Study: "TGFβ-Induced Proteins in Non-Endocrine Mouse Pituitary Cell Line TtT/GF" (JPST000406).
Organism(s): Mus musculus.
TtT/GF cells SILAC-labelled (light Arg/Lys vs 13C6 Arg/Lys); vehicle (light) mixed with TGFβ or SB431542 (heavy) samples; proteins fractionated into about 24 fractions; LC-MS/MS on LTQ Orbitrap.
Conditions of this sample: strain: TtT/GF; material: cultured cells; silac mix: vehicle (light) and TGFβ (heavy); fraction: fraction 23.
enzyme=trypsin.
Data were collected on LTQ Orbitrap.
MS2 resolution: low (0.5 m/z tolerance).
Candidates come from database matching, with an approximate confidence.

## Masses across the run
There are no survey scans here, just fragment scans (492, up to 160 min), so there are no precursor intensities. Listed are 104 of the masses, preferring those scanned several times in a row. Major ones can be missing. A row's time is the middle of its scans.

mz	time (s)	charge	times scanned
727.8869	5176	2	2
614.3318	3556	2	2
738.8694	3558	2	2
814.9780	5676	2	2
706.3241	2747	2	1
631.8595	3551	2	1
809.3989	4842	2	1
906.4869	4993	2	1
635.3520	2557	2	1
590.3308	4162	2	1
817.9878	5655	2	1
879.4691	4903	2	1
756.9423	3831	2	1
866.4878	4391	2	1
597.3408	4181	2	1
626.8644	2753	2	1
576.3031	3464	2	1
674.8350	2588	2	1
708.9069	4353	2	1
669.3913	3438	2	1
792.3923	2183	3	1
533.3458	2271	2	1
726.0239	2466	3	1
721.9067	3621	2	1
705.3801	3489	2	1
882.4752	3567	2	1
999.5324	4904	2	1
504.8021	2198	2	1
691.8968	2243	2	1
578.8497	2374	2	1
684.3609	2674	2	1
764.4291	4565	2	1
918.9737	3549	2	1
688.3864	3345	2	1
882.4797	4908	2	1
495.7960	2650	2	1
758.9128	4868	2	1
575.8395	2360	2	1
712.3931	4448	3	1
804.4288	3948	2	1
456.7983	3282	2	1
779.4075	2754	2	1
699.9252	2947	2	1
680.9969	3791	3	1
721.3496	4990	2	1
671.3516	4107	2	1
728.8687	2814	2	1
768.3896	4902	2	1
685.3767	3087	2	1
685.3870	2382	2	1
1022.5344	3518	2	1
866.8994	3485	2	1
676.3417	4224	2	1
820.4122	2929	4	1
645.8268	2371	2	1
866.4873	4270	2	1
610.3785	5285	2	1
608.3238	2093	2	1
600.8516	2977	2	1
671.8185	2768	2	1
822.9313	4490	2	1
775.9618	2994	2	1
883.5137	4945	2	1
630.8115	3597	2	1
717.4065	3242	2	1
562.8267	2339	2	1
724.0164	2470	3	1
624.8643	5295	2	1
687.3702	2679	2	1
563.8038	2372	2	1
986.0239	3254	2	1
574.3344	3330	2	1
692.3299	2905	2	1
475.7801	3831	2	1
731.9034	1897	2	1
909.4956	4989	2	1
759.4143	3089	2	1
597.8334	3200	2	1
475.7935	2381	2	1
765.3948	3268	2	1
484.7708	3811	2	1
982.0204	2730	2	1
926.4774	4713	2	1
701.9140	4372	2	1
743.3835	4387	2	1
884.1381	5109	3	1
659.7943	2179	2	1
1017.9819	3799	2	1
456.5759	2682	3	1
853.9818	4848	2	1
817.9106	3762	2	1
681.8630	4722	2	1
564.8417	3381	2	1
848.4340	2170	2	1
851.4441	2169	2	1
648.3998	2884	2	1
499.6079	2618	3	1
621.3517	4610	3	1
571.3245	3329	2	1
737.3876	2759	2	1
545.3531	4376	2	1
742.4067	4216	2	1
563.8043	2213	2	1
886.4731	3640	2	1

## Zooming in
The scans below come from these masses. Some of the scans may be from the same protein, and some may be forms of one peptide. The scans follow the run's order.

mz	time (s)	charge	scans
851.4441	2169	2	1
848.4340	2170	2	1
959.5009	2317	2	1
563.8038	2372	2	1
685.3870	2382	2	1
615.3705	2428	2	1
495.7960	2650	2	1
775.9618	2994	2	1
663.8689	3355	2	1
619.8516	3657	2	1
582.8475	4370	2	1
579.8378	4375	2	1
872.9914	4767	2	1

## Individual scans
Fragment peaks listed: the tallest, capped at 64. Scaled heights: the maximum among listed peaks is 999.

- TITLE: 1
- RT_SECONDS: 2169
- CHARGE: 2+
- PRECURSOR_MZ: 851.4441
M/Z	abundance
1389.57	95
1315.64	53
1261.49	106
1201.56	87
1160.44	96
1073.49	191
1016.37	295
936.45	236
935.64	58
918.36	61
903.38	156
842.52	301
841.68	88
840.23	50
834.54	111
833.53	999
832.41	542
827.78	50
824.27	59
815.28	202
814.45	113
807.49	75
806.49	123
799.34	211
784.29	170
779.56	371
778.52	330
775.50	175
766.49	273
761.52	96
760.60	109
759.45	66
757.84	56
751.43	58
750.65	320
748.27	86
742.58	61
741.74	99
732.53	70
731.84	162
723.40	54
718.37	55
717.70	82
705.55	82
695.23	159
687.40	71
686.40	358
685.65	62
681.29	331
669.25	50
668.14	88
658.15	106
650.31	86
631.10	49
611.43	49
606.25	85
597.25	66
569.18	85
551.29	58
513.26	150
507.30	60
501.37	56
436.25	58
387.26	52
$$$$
Proposed peptides:
1. AIQGATSHHLGQNFSK[Label:13C(6)] (99%)
What each peak is: 387.26 [y3], 501.37 [y4], 686.40 [y6], 687.40 [y6 isotope], 695.23 [y13++], 731.84 [b14++], 748.27 [b8-H2O], 759.45 [y14++], 775.50 [b15++], 799.34 [y7], 842.52 [p-H2O++], 903.38 [b9], 918.36 [y8-H2O], 936.45 [y8], 1016.37 [b10], 1073.49 [y9 or b11], 1160.44 [y10], 1201.56 [b12], 1261.49 [y11], 1389.57 [y13]

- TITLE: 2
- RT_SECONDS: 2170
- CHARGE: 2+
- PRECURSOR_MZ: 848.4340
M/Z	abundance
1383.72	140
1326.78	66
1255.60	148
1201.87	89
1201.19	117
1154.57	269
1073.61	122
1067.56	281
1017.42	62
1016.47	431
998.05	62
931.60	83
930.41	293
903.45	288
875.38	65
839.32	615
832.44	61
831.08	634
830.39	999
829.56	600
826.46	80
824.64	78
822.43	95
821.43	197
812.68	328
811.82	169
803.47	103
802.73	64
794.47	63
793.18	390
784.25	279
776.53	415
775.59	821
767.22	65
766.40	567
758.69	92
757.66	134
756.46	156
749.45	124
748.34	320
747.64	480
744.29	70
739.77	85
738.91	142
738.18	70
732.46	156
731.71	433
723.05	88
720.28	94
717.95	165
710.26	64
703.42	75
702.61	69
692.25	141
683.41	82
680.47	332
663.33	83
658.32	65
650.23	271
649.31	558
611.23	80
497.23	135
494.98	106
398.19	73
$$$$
Compared with scan 1, this peptide measures about 6.02 Da lighter. The peaks in common include that scan's b9, b10 and b15++. Shifted by that mass: scan 1's y6 to 680.47, y8 to 930.41, y10 to 1154.57, y11 to 1255.60, y13 to 1383.72.
Proposed peptides:
1. AIQGATSHHLGQNFSK (99%)
What each peak is: 611.23 [b7-H2O], 658.32 [b13++], 663.33 [y6-NH3], 680.47 [y6], 692.25 [y13++], 748.34 [b8-H2O], 749.45 [b8-H2O isotope], 756.46 [y14++], 766.40 [b8], 767.22 [b8 isotope], 775.59 [b15++], 839.32 [p-H2O++], 875.38 [a9], 903.45 [b9], 930.41 [y8], 931.60 [y8 isotope], 1016.47 [b10], 1017.42 [b10 isotope], 1067.56 [y9], 1073.61 [b11], 1154.57 [y10], 1255.60 [y11], 1326.78 [y12], 1383.72 [y13]

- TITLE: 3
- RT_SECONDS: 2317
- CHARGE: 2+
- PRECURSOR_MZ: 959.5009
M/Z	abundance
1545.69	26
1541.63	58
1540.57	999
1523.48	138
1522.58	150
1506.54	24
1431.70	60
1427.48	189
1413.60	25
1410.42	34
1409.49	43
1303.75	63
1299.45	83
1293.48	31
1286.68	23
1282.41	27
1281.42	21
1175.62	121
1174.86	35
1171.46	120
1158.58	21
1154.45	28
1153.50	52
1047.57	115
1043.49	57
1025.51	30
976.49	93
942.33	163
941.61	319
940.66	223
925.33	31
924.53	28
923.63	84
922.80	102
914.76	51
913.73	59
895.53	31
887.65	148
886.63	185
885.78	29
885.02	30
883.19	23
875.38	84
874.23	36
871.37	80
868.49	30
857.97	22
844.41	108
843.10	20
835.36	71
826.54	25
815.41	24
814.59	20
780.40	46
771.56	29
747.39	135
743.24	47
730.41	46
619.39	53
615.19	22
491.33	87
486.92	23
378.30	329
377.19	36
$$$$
Proposed peptides:
1. VMQQQQQATQQQLPQK[Label:13C(6)] (99%)
What each peak is: 378.30 [y3], 491.33 [y4], 615.19 [b5], 619.39 [y5], 730.41 [y6-NH3], 743.24 [b6], 747.39 [y6], 780.40 [y13++], 844.41 [y14++], 871.37 [b7], 875.38 [y7], 925.33 [b8-NH3], 942.33 [b8], 976.49 [y8], 1025.51 [b9-H2O], 1043.49 [b9], 1047.57 [y9], 1153.50 [b10-H2O], 1158.58 [y10-NH3], 1171.46 [b10], 1175.62 [y10], 1281.42 [b11-H2O], 1282.41 [b11-NH3], 1286.68 [y11-NH3], 1299.45 [b11], 1303.75 [y11], 1409.49 [b12-H2O], 1410.42 [b12-H2O isotope], 1413.60 [y12-H2O], 1427.48 [b12], 1431.70 [y12], 1522.58 [b13-H2O], 1523.48 [b13-H2O isotope], 1540.57 [b13]

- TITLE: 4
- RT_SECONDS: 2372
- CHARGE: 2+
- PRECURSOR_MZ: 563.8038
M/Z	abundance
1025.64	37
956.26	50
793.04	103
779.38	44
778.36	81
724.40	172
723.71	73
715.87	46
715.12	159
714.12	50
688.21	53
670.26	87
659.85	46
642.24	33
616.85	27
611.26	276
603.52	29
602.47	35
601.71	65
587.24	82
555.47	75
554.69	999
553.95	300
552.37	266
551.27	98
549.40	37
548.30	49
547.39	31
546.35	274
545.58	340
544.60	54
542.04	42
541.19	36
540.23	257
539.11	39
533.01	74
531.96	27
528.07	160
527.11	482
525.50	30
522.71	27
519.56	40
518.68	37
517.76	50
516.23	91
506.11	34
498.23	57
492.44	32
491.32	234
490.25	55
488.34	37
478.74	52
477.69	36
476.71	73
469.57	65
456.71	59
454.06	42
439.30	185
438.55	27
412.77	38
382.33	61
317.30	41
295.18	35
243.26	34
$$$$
Proposed peptides:
1. VATMLATGSNR[Label:13C(6)] (99%)
What each peak is: 295.18 [y2], 439.30 [y4], 478.74 [y9++], 498.23 [b5-H2O], 516.23 [b5], 540.23 [y5], 541.19 [y5 isotope], 554.69 [p-H2O++], 587.24 [b6], 611.26 [y6], 670.26 [b7-H2O], 724.40 [y7]

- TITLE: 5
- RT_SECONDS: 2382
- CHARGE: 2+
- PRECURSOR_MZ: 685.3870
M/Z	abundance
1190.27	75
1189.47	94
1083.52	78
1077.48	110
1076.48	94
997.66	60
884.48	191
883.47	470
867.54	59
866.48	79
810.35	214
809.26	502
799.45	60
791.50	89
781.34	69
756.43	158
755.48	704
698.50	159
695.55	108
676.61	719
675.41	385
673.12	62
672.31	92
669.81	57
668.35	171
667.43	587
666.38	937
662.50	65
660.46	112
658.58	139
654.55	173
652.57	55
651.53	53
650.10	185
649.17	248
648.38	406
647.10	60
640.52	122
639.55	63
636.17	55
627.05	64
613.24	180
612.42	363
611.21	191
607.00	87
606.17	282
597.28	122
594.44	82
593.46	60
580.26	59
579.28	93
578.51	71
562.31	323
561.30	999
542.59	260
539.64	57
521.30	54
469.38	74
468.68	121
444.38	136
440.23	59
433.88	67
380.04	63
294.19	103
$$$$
Proposed peptides:
1. ASGASLQGHPAVLR[Label:13C(6)] (99%)
What each peak is: 294.19 [y2], 469.38 [b6-H2O], 542.59 [y10++], 561.30 [y5], 562.31 [y5 isotope], 597.28 [b7-H2O], 672.31 [b8], 676.61 [p-H2O++], 698.50 [y6], 755.48 [y7], 756.43 [y7 isotope], 781.34 [a9], 809.26 [b9], 810.35 [b9 isotope], 866.48 [y8-NH3], 883.47 [y8], 884.48 [y8 isotope], 1076.48 [b12], 1083.52 [y10], 1189.47 [b13]

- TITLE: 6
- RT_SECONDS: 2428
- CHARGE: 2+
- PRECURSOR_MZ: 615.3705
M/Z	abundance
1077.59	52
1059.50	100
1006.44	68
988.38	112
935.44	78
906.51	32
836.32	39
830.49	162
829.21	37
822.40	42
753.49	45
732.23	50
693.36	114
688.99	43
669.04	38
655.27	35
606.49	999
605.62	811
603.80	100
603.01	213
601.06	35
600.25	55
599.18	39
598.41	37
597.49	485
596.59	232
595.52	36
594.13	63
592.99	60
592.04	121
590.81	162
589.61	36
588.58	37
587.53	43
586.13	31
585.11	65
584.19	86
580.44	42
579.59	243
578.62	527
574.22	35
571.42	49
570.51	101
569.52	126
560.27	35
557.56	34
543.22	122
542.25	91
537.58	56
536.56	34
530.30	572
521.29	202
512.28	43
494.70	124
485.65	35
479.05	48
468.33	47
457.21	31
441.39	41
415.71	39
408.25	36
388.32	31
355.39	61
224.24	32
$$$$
Proposed peptides:
1. AVAGTHTLALAAK[Label:13C(6)] (99%)
What each peak is: 408.25 [y4], 415.71 [y8++], 494.70 [y10++ or b11-H2O++], 521.29 [y11-H2O++], 530.30 [y11++], 606.49 [p-H2O++], 693.36 [y7], 822.40 [b9], 830.49 [y8], 935.44 [b10], 988.38 [y10], 1006.44 [b11], 1059.50 [y11], 1077.59 [b12]

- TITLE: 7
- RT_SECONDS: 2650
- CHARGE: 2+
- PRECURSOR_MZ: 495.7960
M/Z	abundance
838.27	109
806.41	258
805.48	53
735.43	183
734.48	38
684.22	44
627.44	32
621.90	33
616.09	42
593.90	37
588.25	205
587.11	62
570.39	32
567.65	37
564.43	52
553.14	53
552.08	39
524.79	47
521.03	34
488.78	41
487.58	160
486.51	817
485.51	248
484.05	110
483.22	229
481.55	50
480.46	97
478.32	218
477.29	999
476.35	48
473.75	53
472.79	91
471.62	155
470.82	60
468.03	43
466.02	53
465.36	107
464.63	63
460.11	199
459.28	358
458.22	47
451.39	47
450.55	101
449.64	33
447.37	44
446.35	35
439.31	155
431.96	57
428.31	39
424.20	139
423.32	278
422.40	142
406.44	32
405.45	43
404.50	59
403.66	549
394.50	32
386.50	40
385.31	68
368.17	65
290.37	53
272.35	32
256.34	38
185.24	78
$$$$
Proposed peptides:
1. LAAFGQLHK[Label:13C(6)] (99%)
What each peak is: 185.24 [b2], 403.66 [y7++], 439.31 [y8++], 486.51 [p-H2O++], 588.25 [y5 or b6], 735.43 [y6], 806.41 [y7], 838.27 [b8]

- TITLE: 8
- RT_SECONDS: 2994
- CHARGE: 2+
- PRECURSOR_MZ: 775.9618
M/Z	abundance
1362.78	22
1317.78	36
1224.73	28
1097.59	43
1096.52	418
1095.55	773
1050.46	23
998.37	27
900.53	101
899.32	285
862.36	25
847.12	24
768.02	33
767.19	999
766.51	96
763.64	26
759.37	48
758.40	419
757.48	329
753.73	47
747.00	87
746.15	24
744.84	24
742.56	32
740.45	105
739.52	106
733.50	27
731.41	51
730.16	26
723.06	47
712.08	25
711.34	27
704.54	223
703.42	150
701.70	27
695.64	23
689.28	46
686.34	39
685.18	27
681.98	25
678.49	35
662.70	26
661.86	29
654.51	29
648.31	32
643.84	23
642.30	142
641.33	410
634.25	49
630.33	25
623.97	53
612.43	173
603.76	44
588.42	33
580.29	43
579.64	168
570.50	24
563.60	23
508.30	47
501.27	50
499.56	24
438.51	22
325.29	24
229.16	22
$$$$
Proposed peptides:
1. EVVKPVPITSPAVSK (99%)
What each peak is: 229.16 [b2], 501.27 [y5], 588.42 [y6], 612.43 [y12++], 634.25 [b6-H2O], 661.86 [y13++], 689.28 [y7], 711.34 [y14++], 731.41 [b7-H2O], 767.19 [p-H2O++], 862.36 [b8], 899.32 [y9], 998.37 [y10], 1050.46 [b10], 1095.55 [y11], 1096.52 [y11 isotope], 1317.78 [b13]

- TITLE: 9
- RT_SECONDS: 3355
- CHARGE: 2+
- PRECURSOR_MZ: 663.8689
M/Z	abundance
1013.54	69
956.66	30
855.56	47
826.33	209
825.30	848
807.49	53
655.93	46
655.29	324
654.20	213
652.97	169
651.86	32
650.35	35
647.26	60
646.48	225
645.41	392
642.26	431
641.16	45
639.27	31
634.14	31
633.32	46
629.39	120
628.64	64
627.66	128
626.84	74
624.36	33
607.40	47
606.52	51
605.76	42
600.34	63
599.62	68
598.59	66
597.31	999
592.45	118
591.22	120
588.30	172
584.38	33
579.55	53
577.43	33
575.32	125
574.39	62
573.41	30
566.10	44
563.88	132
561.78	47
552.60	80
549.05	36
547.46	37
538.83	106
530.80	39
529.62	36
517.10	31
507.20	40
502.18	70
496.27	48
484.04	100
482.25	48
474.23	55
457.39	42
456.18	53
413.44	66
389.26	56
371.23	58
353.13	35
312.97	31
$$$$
Proposed peptides:
1. ISLGMPVGPNAHK[Label:13C(6)] (99%)
What each peak is: 353.13 [b4-H2O], 371.23 [b4], 474.23 [a5], 502.18 [b5], 563.88 [y11++], 629.39 [y6], 655.29 [p-H2O++], 825.30 [y8], 826.33 [y8 isotope], 956.66 [y9], 1013.54 [y10]

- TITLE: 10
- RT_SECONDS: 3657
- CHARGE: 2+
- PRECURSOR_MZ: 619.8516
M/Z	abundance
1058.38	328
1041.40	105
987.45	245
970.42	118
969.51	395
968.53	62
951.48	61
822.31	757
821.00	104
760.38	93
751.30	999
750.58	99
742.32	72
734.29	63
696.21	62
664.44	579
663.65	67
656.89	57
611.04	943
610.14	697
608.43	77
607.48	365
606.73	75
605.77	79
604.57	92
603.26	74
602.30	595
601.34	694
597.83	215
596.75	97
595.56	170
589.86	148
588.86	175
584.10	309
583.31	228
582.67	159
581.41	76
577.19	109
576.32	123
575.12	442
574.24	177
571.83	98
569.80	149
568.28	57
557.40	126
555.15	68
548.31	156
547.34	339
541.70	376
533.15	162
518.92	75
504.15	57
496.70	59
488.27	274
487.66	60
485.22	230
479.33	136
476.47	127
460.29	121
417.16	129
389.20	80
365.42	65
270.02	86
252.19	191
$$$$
Proposed peptides:
1. GVLFASGQNLAR[Label:13C(6)] (99%)
What each peak is: 252.19 [y2 or b3-H2O], 270.02 [b3], 365.42 [y3], 389.20 [a4], 417.16 [b4], 460.29 [a5], 479.33 [y4], 485.22 [y9++], 488.27 [b5], 541.70 [y10++], 557.40 [b6-H2O], 575.12 [b6], 607.48 [y5], 608.43 [y5 isotope], 611.04 [p-H2O++], 664.44 [y6], 734.29 [y7-NH3], 742.32 [b8-H2O], 751.30 [y7], 760.38 [b8], 822.31 [y8], 951.48 [y9-H2O], 969.51 [y9], 987.45 [b10], 1041.40 [b11-NH3], 1058.38 [b11]

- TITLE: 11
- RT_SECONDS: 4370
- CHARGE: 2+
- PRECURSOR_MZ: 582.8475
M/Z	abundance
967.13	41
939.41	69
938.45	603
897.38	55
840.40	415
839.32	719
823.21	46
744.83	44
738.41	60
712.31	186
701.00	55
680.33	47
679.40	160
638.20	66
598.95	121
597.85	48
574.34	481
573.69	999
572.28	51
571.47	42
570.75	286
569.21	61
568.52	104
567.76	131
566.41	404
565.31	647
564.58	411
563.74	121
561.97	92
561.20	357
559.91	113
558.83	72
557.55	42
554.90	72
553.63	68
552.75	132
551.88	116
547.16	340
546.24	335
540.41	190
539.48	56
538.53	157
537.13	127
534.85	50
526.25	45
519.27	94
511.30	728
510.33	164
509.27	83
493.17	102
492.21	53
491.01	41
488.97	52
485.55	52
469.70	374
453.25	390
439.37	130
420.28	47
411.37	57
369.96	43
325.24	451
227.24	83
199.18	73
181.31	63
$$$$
Proposed peptides:
1. ILVC[Carbamidomethyl]LLQGSR[Label:13C(6)] (99%)
What each peak is: 199.18 [a2], 227.24 [b2], 325.24 [y3], 420.28 [y7++], 453.25 [y4], 469.70 [y8++], 526.25 [y9++], 573.69 [p-H2O++], 679.40 [y6], 680.33 [y6 isotope], 712.31 [b6], 839.32 [y7], 897.38 [b8], 938.45 [y8], 939.41 [y8 isotope]

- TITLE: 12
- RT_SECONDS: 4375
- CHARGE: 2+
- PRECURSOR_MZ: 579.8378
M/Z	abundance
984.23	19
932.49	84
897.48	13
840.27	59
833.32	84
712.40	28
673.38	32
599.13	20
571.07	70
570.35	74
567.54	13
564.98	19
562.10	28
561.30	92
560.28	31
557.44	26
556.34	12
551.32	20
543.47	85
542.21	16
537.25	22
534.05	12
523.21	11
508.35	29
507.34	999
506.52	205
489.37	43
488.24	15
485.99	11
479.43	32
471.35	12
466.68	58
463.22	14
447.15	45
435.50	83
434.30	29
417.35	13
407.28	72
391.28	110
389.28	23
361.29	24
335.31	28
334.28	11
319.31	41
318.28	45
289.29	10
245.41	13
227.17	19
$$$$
Relative to scan 11, this peptide measures about 6.02 Da lighter. Shared peaks include that scan's b6 and b8. Moved by the same mass, divided by the ion's charge: scan 11's y4 to 447.15, y6 to 673.38, y7 to 833.32, y8 to 932.49, y8++ to 466.68.
Proposed peptides:
1. ILVC[Carbamidomethyl]LLQGSR (99%)
What each peak is: 447.15 [y4], 466.68 [y8++], 560.28 [y5], 673.38 [y6], 712.40 [b6], 833.32 [y7], 897.48 [b8], 932.49 [y8]

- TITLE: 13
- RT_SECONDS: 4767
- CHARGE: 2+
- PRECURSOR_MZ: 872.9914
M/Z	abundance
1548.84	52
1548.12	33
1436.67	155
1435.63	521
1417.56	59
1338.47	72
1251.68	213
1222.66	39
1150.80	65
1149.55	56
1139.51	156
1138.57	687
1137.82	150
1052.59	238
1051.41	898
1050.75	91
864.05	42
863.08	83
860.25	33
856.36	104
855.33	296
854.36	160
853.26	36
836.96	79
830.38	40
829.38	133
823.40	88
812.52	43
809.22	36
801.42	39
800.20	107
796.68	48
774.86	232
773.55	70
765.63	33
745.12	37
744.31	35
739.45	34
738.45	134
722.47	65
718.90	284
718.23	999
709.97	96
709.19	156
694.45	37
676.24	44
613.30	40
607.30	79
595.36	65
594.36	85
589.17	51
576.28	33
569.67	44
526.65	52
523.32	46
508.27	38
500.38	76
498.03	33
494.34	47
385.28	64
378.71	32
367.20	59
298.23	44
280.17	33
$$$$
Proposed peptides:
1. VPLPSLSPTMQAGTIAR[Label:13C(6)] (99%)
What each peak is: 494.34 [b5], 523.32 [y5], 569.67 [y11++], 576.28 [y6-H2O], 594.36 [y6], 607.30 [b6], 676.24 [b7-H2O], 694.45 [b7], 718.23 [y14++], 722.47 [y7], 773.55 [b8-H2O], 774.86 [y15++], 823.40 [y16++], 1051.41 [y10], 1052.59 [y10 isotope], 1138.57 [y11], 1139.51 [y11 isotope], 1222.66 [b12], 1251.68 [y12], 1435.63 [y14], 1436.67 [y14 isotope], 1548.84 [y15]

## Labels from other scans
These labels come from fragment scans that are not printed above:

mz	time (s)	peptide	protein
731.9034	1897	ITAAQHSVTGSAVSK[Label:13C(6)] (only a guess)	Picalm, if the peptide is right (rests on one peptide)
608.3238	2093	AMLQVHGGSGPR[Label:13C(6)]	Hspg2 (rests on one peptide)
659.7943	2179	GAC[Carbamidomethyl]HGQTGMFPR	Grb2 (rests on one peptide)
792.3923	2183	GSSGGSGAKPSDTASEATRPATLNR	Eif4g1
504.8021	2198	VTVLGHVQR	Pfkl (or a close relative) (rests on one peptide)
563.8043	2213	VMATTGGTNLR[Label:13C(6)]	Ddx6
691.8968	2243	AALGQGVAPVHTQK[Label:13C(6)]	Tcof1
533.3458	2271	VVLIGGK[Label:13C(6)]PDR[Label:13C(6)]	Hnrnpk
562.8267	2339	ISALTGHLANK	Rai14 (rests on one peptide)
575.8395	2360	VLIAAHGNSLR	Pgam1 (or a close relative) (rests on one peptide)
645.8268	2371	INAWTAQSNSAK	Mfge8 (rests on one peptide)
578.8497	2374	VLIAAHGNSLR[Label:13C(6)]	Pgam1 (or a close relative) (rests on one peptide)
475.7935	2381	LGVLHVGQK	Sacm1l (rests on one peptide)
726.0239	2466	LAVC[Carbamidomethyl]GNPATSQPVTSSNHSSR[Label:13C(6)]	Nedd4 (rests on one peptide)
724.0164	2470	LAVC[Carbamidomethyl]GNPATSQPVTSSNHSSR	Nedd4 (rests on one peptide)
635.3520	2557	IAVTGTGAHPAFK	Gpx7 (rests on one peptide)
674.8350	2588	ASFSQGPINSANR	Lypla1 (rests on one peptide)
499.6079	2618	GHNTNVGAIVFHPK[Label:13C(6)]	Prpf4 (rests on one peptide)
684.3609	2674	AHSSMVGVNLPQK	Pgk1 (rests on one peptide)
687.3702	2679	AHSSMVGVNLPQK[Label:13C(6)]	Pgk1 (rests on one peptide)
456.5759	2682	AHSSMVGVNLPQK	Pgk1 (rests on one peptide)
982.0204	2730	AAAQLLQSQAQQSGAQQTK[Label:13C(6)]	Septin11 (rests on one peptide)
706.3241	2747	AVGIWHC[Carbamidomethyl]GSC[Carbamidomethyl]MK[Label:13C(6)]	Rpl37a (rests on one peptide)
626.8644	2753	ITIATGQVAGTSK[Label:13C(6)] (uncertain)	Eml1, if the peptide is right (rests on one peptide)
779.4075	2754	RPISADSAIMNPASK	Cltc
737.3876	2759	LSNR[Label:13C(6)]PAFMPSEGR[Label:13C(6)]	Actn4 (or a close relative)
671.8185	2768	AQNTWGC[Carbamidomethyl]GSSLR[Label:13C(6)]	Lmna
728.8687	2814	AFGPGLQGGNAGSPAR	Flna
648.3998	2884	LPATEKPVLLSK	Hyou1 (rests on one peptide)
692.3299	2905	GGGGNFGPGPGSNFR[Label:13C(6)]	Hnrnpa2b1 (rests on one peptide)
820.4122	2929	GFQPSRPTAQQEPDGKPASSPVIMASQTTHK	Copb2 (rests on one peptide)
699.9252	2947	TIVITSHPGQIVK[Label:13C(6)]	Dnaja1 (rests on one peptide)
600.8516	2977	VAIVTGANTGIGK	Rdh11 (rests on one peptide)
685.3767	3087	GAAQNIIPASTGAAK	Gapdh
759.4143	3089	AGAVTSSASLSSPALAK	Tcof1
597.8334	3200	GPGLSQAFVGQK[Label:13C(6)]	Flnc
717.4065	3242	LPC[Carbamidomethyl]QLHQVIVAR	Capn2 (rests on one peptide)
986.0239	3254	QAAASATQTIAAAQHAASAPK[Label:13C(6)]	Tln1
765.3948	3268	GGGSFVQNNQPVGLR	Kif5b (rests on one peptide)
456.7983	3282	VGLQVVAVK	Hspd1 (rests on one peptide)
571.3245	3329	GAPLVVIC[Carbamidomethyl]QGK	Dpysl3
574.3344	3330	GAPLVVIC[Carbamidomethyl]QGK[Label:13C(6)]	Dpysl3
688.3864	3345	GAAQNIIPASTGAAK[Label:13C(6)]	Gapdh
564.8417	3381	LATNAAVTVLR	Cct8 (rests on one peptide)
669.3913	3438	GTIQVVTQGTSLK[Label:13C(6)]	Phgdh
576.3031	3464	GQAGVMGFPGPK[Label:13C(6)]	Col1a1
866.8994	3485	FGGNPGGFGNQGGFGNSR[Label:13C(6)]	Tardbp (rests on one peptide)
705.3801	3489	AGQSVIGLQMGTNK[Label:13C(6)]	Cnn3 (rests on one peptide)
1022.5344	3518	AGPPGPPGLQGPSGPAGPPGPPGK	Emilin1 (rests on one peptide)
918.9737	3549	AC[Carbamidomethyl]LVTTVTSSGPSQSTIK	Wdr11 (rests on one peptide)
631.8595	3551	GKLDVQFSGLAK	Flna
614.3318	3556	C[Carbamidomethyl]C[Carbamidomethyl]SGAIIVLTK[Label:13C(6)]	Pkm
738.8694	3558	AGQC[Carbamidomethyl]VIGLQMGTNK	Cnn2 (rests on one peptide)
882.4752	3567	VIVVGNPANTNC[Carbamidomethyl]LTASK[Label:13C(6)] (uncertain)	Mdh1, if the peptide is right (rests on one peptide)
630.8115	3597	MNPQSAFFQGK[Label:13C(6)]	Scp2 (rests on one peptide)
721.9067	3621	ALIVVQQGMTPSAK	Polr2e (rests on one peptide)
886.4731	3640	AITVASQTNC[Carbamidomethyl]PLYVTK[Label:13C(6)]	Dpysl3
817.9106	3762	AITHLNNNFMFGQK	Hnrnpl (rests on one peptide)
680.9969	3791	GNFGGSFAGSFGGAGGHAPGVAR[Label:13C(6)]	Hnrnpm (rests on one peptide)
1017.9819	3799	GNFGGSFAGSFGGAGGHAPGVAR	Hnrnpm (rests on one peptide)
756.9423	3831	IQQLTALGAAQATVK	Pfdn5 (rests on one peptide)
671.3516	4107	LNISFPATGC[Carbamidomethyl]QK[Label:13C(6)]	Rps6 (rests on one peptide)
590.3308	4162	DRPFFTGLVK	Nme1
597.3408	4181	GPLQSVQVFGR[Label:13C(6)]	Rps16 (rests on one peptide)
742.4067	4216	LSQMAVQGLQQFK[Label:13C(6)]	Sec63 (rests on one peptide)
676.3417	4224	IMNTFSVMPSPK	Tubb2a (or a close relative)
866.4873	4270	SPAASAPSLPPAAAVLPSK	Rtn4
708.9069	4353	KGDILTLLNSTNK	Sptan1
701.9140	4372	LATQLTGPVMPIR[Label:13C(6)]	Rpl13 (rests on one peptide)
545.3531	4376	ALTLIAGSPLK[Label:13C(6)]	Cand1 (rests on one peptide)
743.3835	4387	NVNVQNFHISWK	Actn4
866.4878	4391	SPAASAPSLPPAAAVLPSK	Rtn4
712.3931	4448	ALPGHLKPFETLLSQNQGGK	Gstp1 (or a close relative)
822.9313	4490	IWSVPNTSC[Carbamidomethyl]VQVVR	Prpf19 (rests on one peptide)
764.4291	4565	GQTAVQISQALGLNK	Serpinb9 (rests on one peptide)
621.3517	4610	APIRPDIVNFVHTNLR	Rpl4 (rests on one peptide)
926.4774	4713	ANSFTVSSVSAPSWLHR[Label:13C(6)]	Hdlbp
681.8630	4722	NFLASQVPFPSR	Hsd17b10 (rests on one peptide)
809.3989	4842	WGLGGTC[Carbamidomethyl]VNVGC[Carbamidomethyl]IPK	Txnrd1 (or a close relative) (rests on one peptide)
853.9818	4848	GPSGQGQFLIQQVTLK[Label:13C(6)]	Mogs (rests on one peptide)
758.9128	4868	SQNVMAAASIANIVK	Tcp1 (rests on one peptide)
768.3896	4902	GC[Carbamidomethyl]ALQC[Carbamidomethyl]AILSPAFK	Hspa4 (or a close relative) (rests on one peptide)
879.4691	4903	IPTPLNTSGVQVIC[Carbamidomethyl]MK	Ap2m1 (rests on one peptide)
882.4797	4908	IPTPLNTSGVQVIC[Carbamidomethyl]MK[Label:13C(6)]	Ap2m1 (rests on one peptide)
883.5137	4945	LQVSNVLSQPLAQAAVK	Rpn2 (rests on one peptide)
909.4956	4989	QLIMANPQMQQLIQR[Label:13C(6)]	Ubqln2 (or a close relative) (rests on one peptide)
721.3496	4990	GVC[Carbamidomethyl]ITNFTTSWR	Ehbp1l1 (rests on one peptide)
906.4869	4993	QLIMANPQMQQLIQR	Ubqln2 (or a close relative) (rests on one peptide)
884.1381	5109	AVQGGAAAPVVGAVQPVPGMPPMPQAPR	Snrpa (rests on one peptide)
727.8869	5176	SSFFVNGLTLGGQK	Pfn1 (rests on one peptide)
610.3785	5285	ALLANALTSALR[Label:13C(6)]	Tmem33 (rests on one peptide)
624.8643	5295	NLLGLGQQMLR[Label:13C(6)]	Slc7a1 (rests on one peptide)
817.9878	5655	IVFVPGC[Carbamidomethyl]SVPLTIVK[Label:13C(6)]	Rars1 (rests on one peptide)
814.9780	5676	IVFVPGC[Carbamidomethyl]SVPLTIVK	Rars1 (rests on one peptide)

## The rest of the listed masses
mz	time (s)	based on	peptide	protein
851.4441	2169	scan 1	AIQGATSHHLGQNFSK[Label:13C(6)]	Eprs1
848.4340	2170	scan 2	AIQGATSHHLGQNFSK	Eprs1
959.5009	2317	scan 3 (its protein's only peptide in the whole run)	VMQQQQQATQQQLPQK[Label:13C(6)]	Sf3a1 (rests on one peptide)
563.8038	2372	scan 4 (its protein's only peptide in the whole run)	VATMLATGSNR[Label:13C(6)]	Ghitm (rests on one peptide)
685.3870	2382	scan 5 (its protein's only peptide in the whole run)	ASGASLQGHPAVLR[Label:13C(6)]	Ngdn (rests on one peptide)
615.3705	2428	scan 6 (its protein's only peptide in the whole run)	AVAGTHTLALAAK[Label:13C(6)]	Eif2b2 (rests on one peptide)
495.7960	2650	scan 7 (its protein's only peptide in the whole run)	LAAFGQLHK[Label:13C(6)]	Ilf3 (rests on one peptide)
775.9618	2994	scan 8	EVVKPVPITSPAVSK	Pdlim5
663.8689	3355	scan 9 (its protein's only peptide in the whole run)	ISLGMPVGPNAHK[Label:13C(6)]	Sf3b2 (rests on one peptide)
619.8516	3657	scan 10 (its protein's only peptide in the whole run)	GVLFASGQNLAR[Label:13C(6)]	Lap3 (rests on one peptide)
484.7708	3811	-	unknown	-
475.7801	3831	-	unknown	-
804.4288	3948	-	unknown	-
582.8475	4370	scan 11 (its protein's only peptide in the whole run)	ILVC[Carbamidomethyl]LLQGSR[Label:13C(6)]	Anxa8 (rests on one peptide)
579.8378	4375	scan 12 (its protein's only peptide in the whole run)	ILVC[Carbamidomethyl]LLQGSR	Anxa8 (rests on one peptide)
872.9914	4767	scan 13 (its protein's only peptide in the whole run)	VPLPSLSPTMQAGTIAR[Label:13C(6)]	Dlat (rests on one peptide)
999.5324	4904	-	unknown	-